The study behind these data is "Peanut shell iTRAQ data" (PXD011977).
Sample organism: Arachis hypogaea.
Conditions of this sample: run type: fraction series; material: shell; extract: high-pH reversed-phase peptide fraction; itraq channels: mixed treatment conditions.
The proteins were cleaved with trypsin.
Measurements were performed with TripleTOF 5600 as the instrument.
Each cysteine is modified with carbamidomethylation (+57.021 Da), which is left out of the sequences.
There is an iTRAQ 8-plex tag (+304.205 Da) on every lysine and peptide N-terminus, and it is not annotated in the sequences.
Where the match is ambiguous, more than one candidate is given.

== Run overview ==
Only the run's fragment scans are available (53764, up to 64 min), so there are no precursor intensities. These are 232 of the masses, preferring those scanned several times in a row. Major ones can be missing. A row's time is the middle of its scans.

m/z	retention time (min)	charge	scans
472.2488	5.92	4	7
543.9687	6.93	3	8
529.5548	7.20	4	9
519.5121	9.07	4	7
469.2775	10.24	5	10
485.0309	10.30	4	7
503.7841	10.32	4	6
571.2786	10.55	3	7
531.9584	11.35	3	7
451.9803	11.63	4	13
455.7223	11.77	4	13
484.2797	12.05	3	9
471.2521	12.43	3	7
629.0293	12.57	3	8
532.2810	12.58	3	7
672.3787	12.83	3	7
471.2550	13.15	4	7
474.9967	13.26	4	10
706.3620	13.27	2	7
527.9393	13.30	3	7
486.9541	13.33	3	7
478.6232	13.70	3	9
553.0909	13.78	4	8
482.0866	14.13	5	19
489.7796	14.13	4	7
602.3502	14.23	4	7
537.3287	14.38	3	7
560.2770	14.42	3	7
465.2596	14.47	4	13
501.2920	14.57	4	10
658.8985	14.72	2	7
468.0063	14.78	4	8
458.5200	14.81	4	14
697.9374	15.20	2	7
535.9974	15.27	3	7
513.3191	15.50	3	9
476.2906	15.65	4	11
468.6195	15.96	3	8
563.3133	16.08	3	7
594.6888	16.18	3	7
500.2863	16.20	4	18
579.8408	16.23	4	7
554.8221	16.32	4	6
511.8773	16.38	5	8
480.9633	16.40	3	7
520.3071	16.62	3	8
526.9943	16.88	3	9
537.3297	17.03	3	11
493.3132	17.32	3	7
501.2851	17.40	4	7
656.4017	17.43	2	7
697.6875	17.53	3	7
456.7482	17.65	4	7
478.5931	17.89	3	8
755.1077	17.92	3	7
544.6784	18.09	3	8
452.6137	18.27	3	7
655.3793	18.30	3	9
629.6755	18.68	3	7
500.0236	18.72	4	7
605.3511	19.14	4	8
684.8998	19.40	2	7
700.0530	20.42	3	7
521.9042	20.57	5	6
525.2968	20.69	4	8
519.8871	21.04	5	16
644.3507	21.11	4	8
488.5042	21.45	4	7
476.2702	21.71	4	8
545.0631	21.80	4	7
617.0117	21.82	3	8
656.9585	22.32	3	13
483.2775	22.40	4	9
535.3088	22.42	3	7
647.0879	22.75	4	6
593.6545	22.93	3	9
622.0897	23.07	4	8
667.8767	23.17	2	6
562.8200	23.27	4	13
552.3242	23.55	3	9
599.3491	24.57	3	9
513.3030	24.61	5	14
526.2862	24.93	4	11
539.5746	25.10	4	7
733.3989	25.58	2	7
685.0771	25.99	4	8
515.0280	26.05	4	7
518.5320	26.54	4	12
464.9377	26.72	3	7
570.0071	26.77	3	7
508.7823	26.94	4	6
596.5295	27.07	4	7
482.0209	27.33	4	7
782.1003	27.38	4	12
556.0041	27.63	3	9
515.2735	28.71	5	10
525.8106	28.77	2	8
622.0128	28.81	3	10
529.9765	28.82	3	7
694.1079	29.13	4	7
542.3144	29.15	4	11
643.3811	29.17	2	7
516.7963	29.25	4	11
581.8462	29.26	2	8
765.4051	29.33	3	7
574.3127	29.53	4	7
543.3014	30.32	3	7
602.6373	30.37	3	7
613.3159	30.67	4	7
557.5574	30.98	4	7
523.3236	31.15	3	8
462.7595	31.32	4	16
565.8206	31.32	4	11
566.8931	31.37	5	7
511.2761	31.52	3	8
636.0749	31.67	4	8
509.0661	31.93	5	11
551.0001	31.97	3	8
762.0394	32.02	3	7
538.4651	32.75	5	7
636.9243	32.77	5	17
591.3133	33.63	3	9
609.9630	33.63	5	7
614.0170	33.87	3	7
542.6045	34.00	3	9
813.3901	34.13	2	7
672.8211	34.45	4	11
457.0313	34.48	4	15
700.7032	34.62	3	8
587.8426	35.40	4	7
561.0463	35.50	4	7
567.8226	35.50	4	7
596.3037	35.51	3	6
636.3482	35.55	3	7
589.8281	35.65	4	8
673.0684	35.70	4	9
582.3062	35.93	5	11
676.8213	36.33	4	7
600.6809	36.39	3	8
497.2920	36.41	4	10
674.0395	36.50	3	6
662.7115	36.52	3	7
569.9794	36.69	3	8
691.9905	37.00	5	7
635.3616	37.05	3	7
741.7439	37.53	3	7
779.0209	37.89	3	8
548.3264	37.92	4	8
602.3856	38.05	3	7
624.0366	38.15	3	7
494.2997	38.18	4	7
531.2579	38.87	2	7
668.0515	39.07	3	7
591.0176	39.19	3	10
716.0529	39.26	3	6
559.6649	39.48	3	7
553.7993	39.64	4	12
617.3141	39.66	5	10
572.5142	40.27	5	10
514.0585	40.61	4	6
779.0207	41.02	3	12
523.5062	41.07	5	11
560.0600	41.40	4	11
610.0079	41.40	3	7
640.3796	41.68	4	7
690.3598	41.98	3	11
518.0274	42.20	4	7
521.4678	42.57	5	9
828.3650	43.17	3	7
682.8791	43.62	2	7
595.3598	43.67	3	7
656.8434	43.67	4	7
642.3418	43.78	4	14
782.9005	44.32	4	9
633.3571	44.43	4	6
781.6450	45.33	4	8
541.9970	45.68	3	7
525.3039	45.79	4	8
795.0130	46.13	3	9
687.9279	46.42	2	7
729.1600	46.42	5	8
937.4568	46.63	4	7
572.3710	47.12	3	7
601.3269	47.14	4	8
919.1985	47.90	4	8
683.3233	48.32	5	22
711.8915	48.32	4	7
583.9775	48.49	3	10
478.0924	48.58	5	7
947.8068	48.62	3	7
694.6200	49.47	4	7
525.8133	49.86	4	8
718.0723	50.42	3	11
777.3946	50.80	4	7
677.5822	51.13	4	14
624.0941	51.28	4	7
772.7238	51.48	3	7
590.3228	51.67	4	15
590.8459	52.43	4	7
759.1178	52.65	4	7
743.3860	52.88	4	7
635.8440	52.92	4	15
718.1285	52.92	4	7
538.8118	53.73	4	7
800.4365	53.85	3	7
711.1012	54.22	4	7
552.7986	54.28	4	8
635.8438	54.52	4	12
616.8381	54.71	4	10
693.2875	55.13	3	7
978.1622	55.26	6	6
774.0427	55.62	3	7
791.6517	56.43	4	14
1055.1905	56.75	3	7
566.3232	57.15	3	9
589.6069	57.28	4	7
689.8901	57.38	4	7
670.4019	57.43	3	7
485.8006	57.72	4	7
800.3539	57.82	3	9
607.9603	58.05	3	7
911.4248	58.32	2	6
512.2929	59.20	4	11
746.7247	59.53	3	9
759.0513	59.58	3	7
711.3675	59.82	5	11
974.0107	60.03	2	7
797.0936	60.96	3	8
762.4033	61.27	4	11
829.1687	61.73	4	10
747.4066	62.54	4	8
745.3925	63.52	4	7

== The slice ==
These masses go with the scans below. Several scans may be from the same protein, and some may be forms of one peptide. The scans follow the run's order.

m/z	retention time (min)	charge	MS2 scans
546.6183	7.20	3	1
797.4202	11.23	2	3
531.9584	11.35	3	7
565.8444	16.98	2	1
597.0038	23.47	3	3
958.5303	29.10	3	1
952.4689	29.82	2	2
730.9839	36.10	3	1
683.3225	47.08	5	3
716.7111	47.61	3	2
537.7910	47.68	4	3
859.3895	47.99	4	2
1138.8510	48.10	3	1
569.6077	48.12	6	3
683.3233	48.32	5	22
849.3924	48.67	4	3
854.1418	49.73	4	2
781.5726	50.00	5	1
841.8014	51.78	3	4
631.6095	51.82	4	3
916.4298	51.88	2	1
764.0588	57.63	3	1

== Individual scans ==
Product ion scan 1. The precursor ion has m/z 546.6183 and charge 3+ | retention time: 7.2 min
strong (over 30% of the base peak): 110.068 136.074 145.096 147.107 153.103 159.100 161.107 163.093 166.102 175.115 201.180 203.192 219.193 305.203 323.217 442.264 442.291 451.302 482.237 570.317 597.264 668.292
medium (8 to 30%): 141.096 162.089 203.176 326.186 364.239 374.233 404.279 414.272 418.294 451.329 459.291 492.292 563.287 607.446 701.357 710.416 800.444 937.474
Fragment assignments:
136.074  imm(Y)
414.272  a1+
442.264  b1+
482.237  y4+
597.264  y5+
668.292  y6+
701.357  b3+
800.444  b4+
937.474  y9+
Rank 1: HQMVAVAN[Deamidated]SGYR (prob. 98%)
Source protein: AB hydrolase-1 domain-containing protein (Ahy_B03g066876, A0A445A5E1)

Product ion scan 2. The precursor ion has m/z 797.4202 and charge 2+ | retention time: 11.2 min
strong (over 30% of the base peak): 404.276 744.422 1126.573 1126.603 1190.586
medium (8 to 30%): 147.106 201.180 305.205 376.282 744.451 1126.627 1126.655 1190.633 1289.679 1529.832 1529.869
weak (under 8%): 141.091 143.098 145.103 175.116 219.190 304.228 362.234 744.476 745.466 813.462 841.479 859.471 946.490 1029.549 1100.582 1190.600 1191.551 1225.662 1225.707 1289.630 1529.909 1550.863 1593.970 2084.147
Fragment assignments:
175.116  y1+
376.282  a1+
404.276  b1+
744.422  y7+
859.471  y8+
946.490  y9+
1126.573  y11-CH4SO+
1190.586  y11+
Rank 1: VPM[Oxidation]SN[Deamidated]ALISGQR (prob. 55%)
Source protein: Catalase (Ahy_A08g037744, A0A445BRP0), if the peptide is right

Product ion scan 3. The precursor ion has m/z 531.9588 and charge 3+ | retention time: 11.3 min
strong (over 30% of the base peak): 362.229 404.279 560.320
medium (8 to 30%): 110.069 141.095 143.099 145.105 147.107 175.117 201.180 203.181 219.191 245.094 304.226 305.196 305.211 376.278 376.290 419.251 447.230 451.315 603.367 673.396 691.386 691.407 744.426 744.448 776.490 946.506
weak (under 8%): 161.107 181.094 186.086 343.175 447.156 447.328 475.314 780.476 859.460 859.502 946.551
Fragment assignments:
175.117  y1+
186.086  int GQ
245.094  int PM[Oxidation]
305.211  whole tag
343.175  y3-NH3+
376.290  a1+
404.279  b1+
447.156  int PM[Oxidation]SN[Deamidated]
447.230  y4+
560.320  y5+
673.396  y6+
744.426  y7+
859.460  y8+
946.506  y9+
Rank 1: VPM[Oxidation]SN[Deamidated]ALISGQR (prob. 55%); else VPM[Oxidation]SNALISGQR with an M+1 precursor (prob. 45%)
The extra dalton could be deamidation or an isotope peak.
Source protein: Catalase (Ahy_A08g037744, A0A445BRP0)

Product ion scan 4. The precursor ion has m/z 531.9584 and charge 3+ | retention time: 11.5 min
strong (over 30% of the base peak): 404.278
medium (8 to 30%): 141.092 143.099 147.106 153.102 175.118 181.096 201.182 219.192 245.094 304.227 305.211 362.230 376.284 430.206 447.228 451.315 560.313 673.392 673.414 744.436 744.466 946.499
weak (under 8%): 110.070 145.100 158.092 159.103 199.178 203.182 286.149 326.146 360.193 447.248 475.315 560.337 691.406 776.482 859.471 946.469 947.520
Fragment assignments:
158.092  y1-NH3+
175.118  y1+
245.094  int PM[Oxidation]
286.149  y2-NH3+
305.211  whole tag
360.193  y3+
376.284  a1+
404.278  b1+
430.206  y4-NH3+
447.228  y4+
560.313  y5+
673.392  y6+
744.436  y7+
Rank 1: VPM[Oxidation]SNALISGQR with an M+1 precursor (prob. 45%); else VPM[Oxidation]SN[Deamidated]ALISGQR (prob. 40%)
The extra dalton could be deamidation or an isotope peak.
Source protein: Catalase (Ahy_A08g037744, A0A445BRP0)

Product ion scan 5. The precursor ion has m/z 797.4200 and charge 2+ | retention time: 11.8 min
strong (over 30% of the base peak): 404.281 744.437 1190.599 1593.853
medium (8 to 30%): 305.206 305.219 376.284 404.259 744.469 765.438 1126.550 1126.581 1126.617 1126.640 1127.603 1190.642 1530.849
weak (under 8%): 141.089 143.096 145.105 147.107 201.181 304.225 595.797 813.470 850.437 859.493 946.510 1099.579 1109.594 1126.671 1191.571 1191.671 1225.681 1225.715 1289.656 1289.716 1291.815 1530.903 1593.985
Fragment assignments: none made
Rank 1: not identified

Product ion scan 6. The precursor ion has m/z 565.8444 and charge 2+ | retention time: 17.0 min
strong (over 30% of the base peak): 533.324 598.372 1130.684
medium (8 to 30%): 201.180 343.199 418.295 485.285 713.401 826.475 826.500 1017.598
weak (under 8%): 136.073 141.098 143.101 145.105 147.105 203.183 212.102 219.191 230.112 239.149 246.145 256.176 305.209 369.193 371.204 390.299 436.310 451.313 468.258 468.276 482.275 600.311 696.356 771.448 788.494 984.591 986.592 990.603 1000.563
Fragment assignments:
246.145  y2+
343.199  y3+
371.204  int N[Deamidated]VR
390.299  a1+
418.295  b1+
468.258  int N[Deamidated]VRP
482.275  y4-NH3+
533.324  b2+
598.372  y5+
696.356  y6-NH3+
713.401  y6+
788.494  b4+
1130.684  precursor+
Rank 1: LN[Deamidated]VRPNI (prob. 90%)
Source protein: Catalase (Ahy_A08g037744, A0A445BRP0)

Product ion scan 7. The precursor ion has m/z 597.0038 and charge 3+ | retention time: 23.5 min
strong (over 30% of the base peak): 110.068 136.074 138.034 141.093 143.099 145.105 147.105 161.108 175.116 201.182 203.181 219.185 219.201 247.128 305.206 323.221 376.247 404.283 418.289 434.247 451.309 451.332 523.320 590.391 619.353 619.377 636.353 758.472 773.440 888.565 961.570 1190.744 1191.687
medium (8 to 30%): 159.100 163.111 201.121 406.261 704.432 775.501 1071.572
Fragment assignments:
175.116  y1+
418.289  b1+
619.377  b3+
636.353  y5+
1071.572  y9+
Rank 1: ISNVGLQHSLNFR (prob. 90%)
Source protein: L-ascorbate oxidase (Ahy_A08g037718, A0A445BRK8)

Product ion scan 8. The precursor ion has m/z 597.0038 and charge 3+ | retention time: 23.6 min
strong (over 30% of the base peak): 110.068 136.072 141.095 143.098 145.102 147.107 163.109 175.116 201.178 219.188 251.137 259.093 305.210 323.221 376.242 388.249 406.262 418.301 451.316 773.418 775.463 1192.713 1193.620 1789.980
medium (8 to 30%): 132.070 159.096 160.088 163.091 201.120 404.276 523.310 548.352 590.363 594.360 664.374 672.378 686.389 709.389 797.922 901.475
Fragment assignments:
175.116  y1+
418.301  b1+
773.418  y6+
775.463  b5+
901.475  y7+
Rank 1: ISNVGLQHSLNFR (prob. 90%)
Source protein: L-ascorbate oxidase (Ahy_A08g037718, A0A445BRK8)

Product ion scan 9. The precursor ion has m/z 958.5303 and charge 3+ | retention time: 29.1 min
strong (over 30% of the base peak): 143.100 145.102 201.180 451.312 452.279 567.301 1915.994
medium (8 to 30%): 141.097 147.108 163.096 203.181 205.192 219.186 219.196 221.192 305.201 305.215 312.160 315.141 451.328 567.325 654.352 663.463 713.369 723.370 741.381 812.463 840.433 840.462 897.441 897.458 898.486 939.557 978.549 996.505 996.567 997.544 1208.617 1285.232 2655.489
Fragment assignments:
451.312  y1+
452.279  b1+
567.301  b2+
654.352  b3+
663.463  y3+
713.369  a4+
723.370  b4-H2O+
741.381  b4+
840.433  b5+
897.458  b6+
939.557  y11++
1208.617  b9+
Rank 1: FDSSVGVPDVKEDQVLVK (prob. 99%)
Source protein: Enoyl reductase (ER) domain-containing protein (Ahy_B03g062760, A0A444ZV87)

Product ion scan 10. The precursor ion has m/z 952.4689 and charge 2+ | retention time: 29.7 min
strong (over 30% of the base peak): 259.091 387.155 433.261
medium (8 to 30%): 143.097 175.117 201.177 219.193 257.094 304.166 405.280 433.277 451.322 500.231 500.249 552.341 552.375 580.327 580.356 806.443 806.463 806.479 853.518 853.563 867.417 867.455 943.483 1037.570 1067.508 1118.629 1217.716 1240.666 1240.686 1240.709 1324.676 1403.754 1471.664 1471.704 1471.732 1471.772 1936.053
Fragment assignments:
175.117  y1+
304.166  y2+
405.280  a1+
433.277  b1+
552.341  a2+
867.417  y7+
943.483  precursor-H2O++
1037.570  b7+
1067.508  y9+
1471.704  y13+
1471.772  b11+
Rank 1: QFGSLAEYTAVEER (prob. 90%)
Source protein: Enoyl reductase (ER) domain-containing protein (Ahy_B03g062760, A0A444ZV87)

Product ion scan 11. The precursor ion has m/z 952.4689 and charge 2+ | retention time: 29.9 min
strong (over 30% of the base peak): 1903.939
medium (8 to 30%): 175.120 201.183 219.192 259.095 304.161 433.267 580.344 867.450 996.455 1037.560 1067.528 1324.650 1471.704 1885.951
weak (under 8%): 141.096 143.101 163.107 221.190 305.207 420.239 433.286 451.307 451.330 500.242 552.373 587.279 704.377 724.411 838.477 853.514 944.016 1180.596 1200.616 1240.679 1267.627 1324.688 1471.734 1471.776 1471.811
Same precursor as scan 10 and at about the same time. Shared peaks include scan 10's b1+, b7+, b11+, y1+, y2+ and y13+.
Fragment assignments:
175.120  y1+
304.161  y2+
433.267  b1+
580.344  b2+
996.455  y8+
1037.560  b7+
1180.596  y10+
1200.616  b8+
1267.627  y11+
1324.650  y12+
1471.704  y13+
1471.776  b11+
Rank 1: QFGSLAEYTAVEER (prob. 99%)
Source protein: Enoyl reductase (ER) domain-containing protein (Ahy_B03g062760, A0A444ZV87)

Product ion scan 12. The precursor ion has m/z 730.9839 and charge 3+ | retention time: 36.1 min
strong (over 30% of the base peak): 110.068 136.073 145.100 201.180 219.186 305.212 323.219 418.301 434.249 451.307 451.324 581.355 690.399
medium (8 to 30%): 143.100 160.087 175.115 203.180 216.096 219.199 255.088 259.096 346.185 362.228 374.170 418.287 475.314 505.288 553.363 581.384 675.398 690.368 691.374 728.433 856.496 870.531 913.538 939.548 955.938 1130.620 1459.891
Fragment assignments:
305.212  whole tag
418.301  b1+
553.363  a2+
581.355  b2+
728.433  b3+
856.496  b4+
955.938  b13++
Rank 1: LYFQTMDPDHEDNFD (prob. 65%)
Source protein: Catalase (Ahy_A08g037744, A0A445BRP0), if the peptide is right

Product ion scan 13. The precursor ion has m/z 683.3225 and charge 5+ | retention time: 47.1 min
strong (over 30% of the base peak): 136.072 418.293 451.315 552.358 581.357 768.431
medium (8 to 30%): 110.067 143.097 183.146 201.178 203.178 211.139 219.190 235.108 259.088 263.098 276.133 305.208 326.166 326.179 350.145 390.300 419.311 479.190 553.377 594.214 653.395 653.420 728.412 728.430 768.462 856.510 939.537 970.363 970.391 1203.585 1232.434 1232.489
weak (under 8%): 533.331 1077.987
Fragment assignments:
110.067  imm(H)
136.072  imm(Y)
276.133  int FQ
305.208  whole tag
326.166  int DPL
350.145  int PDH
390.300  a1+
418.293  b1+
451.315  y1+
552.358  y2+
581.357  b2+
594.214  int PDHED
653.420  y3+
728.430  b3+
768.431  y4+
939.537  b5-H2O+
1077.987  b15-H2O++
1203.585  b7+
Rank 1: LYFQTMDPDHEDNFDFDPLDTTK (prob. 90%)
Source protein: Catalase (Ahy_A08g037744, A0A445BRP0)

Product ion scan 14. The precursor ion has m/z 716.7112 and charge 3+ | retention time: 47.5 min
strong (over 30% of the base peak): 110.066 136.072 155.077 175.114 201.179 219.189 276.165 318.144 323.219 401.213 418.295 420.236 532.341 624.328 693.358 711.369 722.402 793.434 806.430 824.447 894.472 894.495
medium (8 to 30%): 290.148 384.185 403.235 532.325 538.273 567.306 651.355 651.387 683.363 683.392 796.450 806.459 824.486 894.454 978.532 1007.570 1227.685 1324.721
Fragment assignments:
318.144  int PGY
384.185  y3-NH3+
401.213  y3+
420.236  b1+
538.273  y4+
567.306  b2+
624.328  b3+
651.355  y5+
683.363  a4+
693.358  b4-H2O+
711.369  b4+
722.402  y6+
793.434  y7+
796.450  a5+
806.430  b5-H2O+
824.447  b5+
894.472  y8+
978.532  b7+
1007.570  y9+
1324.721  y12+
Rank 1: DFGSIPGYLTAALHPER (prob. 99%)
Source protein: AB hydrolase-1 domain-containing protein (Ahy_B03g066876, A0A445A5E1)

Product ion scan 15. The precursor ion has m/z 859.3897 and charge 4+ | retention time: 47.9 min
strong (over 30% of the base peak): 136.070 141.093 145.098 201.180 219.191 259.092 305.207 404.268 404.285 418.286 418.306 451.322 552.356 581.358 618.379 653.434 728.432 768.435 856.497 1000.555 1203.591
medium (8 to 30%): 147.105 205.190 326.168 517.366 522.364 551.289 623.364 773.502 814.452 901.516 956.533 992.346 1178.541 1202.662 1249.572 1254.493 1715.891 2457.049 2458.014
Fragment assignments:
451.322  y1+
552.356  y2+
581.358  b2+
728.432  b3+
768.435  y4+
856.497  b4+
1203.591  b7+
2457.049  b17+
Rank 1: LYFQTMDPDHEDNFDFDPLDTTK with a sodium ion in place of a proton (+21.982 Da); the site is not settled (prob. 40%)
Source protein: Catalase (Ahy_A08g037744, A0A445BRP0), if the peptide is right

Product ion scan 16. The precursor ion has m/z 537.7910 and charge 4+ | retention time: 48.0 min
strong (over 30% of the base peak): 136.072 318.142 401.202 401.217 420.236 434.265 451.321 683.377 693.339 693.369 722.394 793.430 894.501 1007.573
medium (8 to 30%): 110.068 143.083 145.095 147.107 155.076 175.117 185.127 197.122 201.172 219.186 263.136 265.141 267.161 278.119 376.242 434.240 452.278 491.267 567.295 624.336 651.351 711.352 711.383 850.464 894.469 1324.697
The same neutral mass as scan 14, in a different charge state. Recurring here: that scan's b4+, y3+, y5+, y6+, y7+, y8+, y9+ and y12+.
Fragment assignments:
175.117  y1+
318.142  int PGY
401.217  y3+
420.236  b1+
624.336  b3+
651.351  y5+
693.339  b4-H2O+
711.352  b4+
722.394  y6+
793.430  y7+
894.469  y8+
1007.573  y9+
1324.697  y12+
Rank 1: DFGSIPGYLTAALHPER (prob. 99%)
Source protein: AB hydrolase-1 domain-containing protein (Ahy_B03g066876, A0A445A5E1)

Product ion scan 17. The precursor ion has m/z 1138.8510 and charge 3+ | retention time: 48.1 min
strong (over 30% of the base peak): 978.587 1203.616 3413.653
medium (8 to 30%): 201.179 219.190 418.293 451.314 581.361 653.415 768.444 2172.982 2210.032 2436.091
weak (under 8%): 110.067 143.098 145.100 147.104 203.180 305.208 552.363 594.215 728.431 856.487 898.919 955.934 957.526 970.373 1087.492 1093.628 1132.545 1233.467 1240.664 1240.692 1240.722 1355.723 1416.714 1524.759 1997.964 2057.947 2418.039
Fragment assignments:
418.293  b1+
451.314  y1+
552.363  y2+
581.361  b2+
594.215  int PDHED
653.415  y3+
728.431  b3+
768.444  y4+
856.487  b4+
898.919  b12++
957.526  b5+
978.587  y6+
1132.545  precursor-H2O+++
1203.616  b7+
1240.664  y8+
1355.723  y9+
2418.039  b17-H2O+
Rank 1: LYFQTMDPDHEDN[Deamidated]FDFDPLDTTK with an M+1 precursor (prob. 90%)
Source protein: Catalase (Ahy_A08g037744, A0A445BRP0)

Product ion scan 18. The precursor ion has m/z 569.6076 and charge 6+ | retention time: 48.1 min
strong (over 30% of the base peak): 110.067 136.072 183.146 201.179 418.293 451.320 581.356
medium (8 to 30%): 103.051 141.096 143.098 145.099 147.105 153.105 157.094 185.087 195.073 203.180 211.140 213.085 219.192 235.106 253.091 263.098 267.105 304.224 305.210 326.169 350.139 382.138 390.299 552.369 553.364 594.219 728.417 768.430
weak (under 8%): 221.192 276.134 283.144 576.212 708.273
The same neutral mass as scan 13, in a different charge state. The peaks in common include that scan's b1+, b2+, b3+, y1+, y2+ and y4+.
Fragment assignments:
136.072  imm(Y)
305.210  whole tag
326.169  int DPL
390.299  a1+
418.293  b1+
451.320  y1+
552.369  y2+
553.364  a2+
581.356  b2+
728.417  b3+
768.430  y4+
Rank 1: LYFQTMDPDHEDNFDFDPLDTTK (prob. 90%)
Source protein: Catalase (Ahy_A08g037744, A0A445BRP0)

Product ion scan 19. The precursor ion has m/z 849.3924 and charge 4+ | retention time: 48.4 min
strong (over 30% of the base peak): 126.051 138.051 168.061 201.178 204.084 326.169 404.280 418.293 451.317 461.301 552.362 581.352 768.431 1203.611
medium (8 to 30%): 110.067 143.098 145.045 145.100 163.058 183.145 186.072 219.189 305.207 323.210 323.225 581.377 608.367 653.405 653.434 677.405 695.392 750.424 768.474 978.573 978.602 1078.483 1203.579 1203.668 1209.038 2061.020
Fragment assignments:
326.169  int DPL
418.293  b1+
451.317  y1+
552.362  y2+
581.352  b2+
653.405  y3+
750.424  y4-H2O+
768.431  y4+
978.573  y6+
1203.611  b7+
1209.038  b17++
Rank 1: LYFQTMDPD[Dehydrated]HEDNFDFDPLDTTK (prob. 10%); else LYFQTMDPDHED[Dehydrated]NFDFDPLDTTK (prob. 10%); else LYFQTMDPDHEDNFD[Dehydrated]FDPLDTTK (prob. 10%); else LYFQTMDPDHEDNFDFD[Dehydrated]PLDTTK (prob. 10%)
The doubt is over which residue is modified.
Source protein: Catalase (Ahy_A08g037744, A0A445BRP0), if the peptide is right

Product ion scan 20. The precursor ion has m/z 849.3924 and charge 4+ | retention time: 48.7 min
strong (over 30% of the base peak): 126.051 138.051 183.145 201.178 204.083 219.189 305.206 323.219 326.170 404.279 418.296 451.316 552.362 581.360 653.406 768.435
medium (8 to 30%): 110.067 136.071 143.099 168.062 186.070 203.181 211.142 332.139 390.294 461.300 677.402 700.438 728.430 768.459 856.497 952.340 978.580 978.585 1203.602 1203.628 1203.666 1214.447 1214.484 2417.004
Fragment assignments:
326.170  int DPL
390.294  a1+
418.296  b1+
451.316  y1+
552.362  y2+
581.360  b2+
653.406  y3+
700.438  a3+
728.430  b3+
768.435  y4+
856.497  b4+
978.580  y6+
1203.602  b7+
2417.004  b17+
Rank 1: LYFQTMDPD[Dehydrated]HEDNFDFDPLDTTK (prob. 10%); else LYFQTMDPDHED[Dehydrated]NFDFDPLDTTK (prob. 10%); else LYFQTMDPDHEDNFD[Dehydrated]FDPLDTTK (prob. 10%); else LYFQTMDPDHEDNFDFD[Dehydrated]PLDTTK (prob. 10%)
The doubt is over which residue is modified.
Source protein: Catalase (Ahy_A08g037744, A0A445BRP0), if the peptide is right

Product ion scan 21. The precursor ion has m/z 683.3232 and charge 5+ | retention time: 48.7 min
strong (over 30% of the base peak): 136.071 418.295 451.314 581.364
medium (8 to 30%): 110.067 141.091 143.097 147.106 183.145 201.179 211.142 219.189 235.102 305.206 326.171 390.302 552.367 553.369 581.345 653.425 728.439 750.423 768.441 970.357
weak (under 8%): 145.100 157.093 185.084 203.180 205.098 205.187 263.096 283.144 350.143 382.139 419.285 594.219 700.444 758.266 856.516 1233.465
Same precursor as scan 13, but 2 min later. Recurring here: scan 13's b1+, b2+, b3+, y1+, y2+, y3+ and y4+.
Fragment assignments:
326.171  int DPL
382.139  int DHE
390.302  a1+
418.295  b1+
451.314  y1+
552.367  y2+
553.369  a2+
581.364  b2+
594.219  int PDHED
653.425  y3+
700.444  a3+
728.439  b3+
750.423  y4-H2O+
768.441  y4+
Rank 1: LYFQTMDPDHEDNFDFDPLDTTK (prob. 90%)
Source protein: Catalase (Ahy_A08g037744, A0A445BRP0)

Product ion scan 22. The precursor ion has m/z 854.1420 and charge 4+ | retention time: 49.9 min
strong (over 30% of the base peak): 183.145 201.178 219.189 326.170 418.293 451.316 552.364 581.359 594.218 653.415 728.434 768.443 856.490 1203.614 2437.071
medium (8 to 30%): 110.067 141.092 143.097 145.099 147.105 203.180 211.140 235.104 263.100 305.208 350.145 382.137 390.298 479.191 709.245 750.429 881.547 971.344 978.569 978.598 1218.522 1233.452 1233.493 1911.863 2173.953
Compared with scan 18, the neutral mass is about 0.94 Da heavier. Shared peaks include scan 18's b1+, b2+, b3+, y1+, y2+ and y4+.
Fragment assignments:
326.170  int DPL
350.145  int PDH
382.137  int DHE
390.298  a1+
418.293  b1+
451.316  y1+
479.191  int PDHE
552.364  y2+
581.359  b2+
594.218  int PDHED
653.415  y3+
709.245  int PDHEDN[Deamidated]
728.434  b3+
750.429  y4-H2O+
768.443  y4+
856.490  b4+
978.569  y6+
1203.614  b7+
1218.522  b17++
1911.863  b13+
2173.953  b15+
Rank 1: LYFQTMDPDHEDN[Deamidated]FDFDPLDTTK (prob. 80%); else LYFQTMDPDHEDNFDFDPLDTTK with an M+1 precursor (prob. 5%)
The extra dalton could be deamidation or an isotope peak.
Source protein: Catalase (Ahy_A08g037744, A0A445BRP0)

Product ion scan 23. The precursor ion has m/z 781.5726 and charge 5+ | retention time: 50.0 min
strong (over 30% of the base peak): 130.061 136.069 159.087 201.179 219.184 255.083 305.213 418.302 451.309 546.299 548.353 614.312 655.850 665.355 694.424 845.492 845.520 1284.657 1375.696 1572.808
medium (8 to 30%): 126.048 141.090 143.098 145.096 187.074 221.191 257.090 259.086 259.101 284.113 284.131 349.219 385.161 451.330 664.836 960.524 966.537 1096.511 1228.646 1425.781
Fragment assignments:
546.299  y5+
665.355  b9++
845.492  y8+
960.524  y9+
966.537  b6+
1228.646  b8+
Rank 1: YRPSSAFN[Deamidated]TPFWTTNSGNPVWNNN[Deamidated]SVLTVGNR (prob. 15%); else YRPSSAFNTPFWTTNSGNPVWNN[Deamidated]N[Deamidated]SVLTVGNR (prob. 10%); else YRPSSAFNTPFWTTNSGNPVWNNN[Deamidated]SVLTVGNR with an M+1 precursor (prob. 5%); else YRPSSAFNTPFWTTN[Deamidated]SGNPVWNNN[Deamidated]SVLTVGNR (prob. 5%)
Source protein: Catalase (Ahy_A08g037744, A0A445BRP0), if the peptide is right

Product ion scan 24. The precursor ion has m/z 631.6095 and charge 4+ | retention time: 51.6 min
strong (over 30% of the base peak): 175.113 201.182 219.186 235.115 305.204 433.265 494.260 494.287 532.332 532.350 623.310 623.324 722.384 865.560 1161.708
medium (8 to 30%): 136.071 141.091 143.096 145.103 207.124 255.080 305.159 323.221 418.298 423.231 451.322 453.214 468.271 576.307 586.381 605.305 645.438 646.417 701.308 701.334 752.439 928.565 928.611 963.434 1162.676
Fragment assignments:
305.159  y2-NH3+
423.231  y3+
433.265  b1+
494.260  y4+
532.332  b2+
576.307  int PHLLD
605.305  y5-H2O+
623.310  y5+
722.384  y6+
752.439  b11++
928.565  b6+
1162.676  b8+
Rank 1: QVLPSVPHLLDAVQVEATFR (prob. 90%)
Source protein: urease (Ahy_A10g050566, A0A445B9Q6)

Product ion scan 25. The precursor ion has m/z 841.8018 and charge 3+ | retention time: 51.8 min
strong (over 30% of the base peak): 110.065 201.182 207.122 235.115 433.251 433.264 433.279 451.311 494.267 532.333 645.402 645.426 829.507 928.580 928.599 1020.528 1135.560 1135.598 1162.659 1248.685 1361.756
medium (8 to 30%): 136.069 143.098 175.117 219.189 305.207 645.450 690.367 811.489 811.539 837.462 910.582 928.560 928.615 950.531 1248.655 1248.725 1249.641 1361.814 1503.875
Same neutral mass as scan 24, in a different charge state and at about the same time. Recurring here: that scan's b1+, b2+, b6+, b8+ and y4+.
Fragment assignments:
175.117  y1+
207.122  int PH-CO
235.115  int PH
433.264  b1+
494.267  y4+
532.333  b2+
645.426  b3+
811.489  b5-H2O+
829.507  b5+
910.582  b6-H2O+
928.580  b6+
1020.528  y9+
1135.560  y10+
1162.659  b8+
1248.655  y11+
1361.756  y12+
1503.875  b11+
Rank 1: QVLPSVPHLLDAVQVEATFR (prob. 99%)
Source protein: urease (Ahy_A10g050566, A0A445B9Q6)

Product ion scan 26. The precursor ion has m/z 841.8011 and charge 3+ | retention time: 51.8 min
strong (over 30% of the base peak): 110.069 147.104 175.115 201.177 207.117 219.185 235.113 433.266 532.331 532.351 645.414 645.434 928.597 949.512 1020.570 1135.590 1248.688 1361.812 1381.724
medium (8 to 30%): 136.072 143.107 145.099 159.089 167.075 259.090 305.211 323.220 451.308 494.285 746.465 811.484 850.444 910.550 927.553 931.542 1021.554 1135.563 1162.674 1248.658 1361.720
Same precursor as scan 25 and at about the same time. The peaks in common include scan 25's b1+, b2+, b3+, b8+, y1+, y10+ and y11+.
Fragment assignments:
110.069  imm(H)
175.115  y1+
305.211  whole tag
433.266  b1+
532.331  b2+
645.414  b3+
811.484  b5-H2O+
850.444  y7+
910.550  b6-H2O+
949.512  y8+
1135.563  y10+
1162.674  b8+
1248.658  y11+
1361.720  y12+
Rank 1: QVLPSVPHLLDAVQVEATFR (prob. 90%)
Source protein: urease (Ahy_A10g050566, A0A445B9Q6)

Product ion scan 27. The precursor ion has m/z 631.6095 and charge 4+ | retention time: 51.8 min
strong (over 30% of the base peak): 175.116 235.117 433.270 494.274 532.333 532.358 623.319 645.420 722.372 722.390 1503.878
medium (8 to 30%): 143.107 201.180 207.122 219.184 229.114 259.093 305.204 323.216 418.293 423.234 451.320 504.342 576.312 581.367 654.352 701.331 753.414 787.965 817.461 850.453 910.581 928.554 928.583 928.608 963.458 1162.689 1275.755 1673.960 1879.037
Same precursor as scan 24 and at about the same time. Shared peaks include scan 24's b1+, b2+, b6+, b8+, y3+, y5+ and y6+.
Fragment assignments:
175.116  y1+
207.122  int PH-CO
235.117  int PH
423.234  y3+
433.270  b1+
494.274  y4+
504.342  a2+
532.333  b2+
576.312  int PHLLD
623.319  y5+
645.420  b3+
722.390  y6+
787.965  b12++
850.453  y7+
910.581  b6-H2O+
928.583  b6+
1162.689  b8+
1275.755  b9+
1503.878  b11+
1673.960  b13+
1879.037  y17+
Rank 1: QVLPSVPHLLDAVQVEATFR (prob. 99%)
Source protein: urease (Ahy_A10g050566, A0A445B9Q6)

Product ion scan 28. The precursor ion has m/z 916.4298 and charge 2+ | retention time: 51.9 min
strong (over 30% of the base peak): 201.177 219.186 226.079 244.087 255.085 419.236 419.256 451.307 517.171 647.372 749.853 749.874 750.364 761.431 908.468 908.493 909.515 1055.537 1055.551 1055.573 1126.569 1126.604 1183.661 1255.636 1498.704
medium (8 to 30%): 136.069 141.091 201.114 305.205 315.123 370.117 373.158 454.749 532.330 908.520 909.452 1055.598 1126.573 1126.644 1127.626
Fragment assignments:
419.256  b1+
532.330  b2+
647.372  b3+
908.468  b5+
1055.551  b6+
1126.573  b7+
1255.636  b8+
1498.704  b10+
Rank 1: NIDNFFAENEMLA (prob. 99%)
Source protein: Catalase (Ahy_A08g037744, A0A445BRP0)

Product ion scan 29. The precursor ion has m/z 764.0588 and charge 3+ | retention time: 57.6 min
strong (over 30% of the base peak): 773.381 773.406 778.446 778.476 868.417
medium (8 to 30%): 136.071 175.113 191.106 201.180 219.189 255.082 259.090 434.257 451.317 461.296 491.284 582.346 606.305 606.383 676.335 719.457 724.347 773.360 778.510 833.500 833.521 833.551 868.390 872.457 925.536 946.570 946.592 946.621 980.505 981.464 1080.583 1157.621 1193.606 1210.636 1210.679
Fragment assignments:
434.257  b1+
491.284  b2+
582.346  y4+
606.305  b3+
778.446  y6+
868.390  b5+
925.536  y7+
981.464  b6+
1193.606  y10-NH3+
1210.636  y10+
Rank 1: EGN[Deamidated]FDLVGNNFPVFFIR (prob. 90%); else EGNFDLVGNNFPVFFIR with an M+1 precursor (prob. 5%)
The extra dalton could be deamidation or an isotope peak.
Source protein: Catalase (Ahy_A08g037744, A0A445BRP0)

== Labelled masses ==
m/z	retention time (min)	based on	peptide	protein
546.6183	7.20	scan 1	HQMVAVAN[Deamidated]SGYR	AB hydrolase-1 domain-containing protein (A0A445A5E1)
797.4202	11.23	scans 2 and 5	VPM[Oxidation]SN[Deamidated]ALISGQR (uncertain)	Catalase (A0A445BRP0), if the peptide is right
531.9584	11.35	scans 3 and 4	VPM[Oxidation]SN[Deamidated]ALISGQR (uncertain)	Catalase (A0A445BRP0)
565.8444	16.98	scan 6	LN[Deamidated]VRPNI	Catalase (A0A445BRP0)
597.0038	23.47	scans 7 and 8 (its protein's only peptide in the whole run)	ISNVGLQHSLNFR	L-ascorbate oxidase (A0A445BRK8) (rests on one peptide)
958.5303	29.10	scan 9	FDSSVGVPDVKEDQVLVK	Enoyl reductase (ER) domain-containing protein (A0A444ZV87)
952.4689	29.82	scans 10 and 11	QFGSLAEYTAVEER	Enoyl reductase (ER) domain-containing protein (A0A444ZV87)
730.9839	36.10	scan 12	LYFQTMDPDHEDNFD (uncertain)	Catalase (A0A445BRP0), if the peptide is right
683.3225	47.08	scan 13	LYFQTMDPDHEDNFDFDPLDTTK	Catalase (A0A445BRP0)
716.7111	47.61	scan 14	DFGSIPGYLTAALHPER	AB hydrolase-1 domain-containing protein (A0A445A5E1)
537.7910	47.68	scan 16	DFGSIPGYLTAALHPER	AB hydrolase-1 domain-containing protein (A0A445A5E1)
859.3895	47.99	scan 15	LYFQTMDPDHEDNFDFDPLDTTK and a sodium ion in place of a proton (+21.982 Da), position not fixed by the fragments (only a guess)	Catalase (A0A445BRP0), if the peptide is right
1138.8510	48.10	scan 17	LYFQTMDPDHEDN[Deamidated]FDFDPLDTTK with an M+1 precursor	Catalase (A0A445BRP0)
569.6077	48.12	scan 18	LYFQTMDPDHEDNFDFDPLDTTK	Catalase (A0A445BRP0)
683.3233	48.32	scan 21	LYFQTMDPDHEDNFDFDPLDTTK	Catalase (A0A445BRP0)
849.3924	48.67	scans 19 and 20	LYFQTMDPD[Dehydrated]HEDNFDFDPLDTTK (only a guess)	Catalase (A0A445BRP0), if the peptide is right
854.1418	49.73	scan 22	LYFQTMDPDHEDN[Deamidated]FDFDPLDTTK (uncertain)	Catalase (A0A445BRP0)
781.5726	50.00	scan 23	YRPSSAFN[Deamidated]TPFWTTNSGNPVWNNN[Deamidated]SVLTVGNR (only a guess)	Catalase (A0A445BRP0), if the peptide is right
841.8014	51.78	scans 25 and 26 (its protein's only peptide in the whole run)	QVLPSVPHLLDAVQVEATFR	urease (A0A445B9Q6) (rests on one peptide)
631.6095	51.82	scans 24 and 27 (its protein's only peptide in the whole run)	QVLPSVPHLLDAVQVEATFR	urease (A0A445B9Q6) (rests on one peptide)
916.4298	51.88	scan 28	NIDNFFAENEMLA	Catalase (A0A445BRP0)
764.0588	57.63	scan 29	EGN[Deamidated]FDLVGNNFPVFFIR	Catalase (A0A445BRP0)

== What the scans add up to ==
- Scans 1, 14 and 16: 2 peptides of AB hydrolase-1 domain-containing protein (Ahy_B03g066876, A0A445A5E1). These scans cover residues 43-54 and 102-118 of its 921 residues.
- Scans 3, 4, 6, 13, 17, 18, 21, 22, 28 and 29: 5 peptides of Catalase (Ahy_A08g037744, A0A445BRP0). These scans cover residues 130-146, 269-291, 311-323, 405-416 and 485-491 of its 491 residues. Scans 2, 12, 15, 19, 20 and 23 may belong here too.
- Scans 9, 10 and 11: 2 peptides of Enoyl reductase (ER) domain-containing protein (Ahy_B03g062760, A0A444ZV87). These scans cover residues 93-110 and 177-190 of its 385 residues.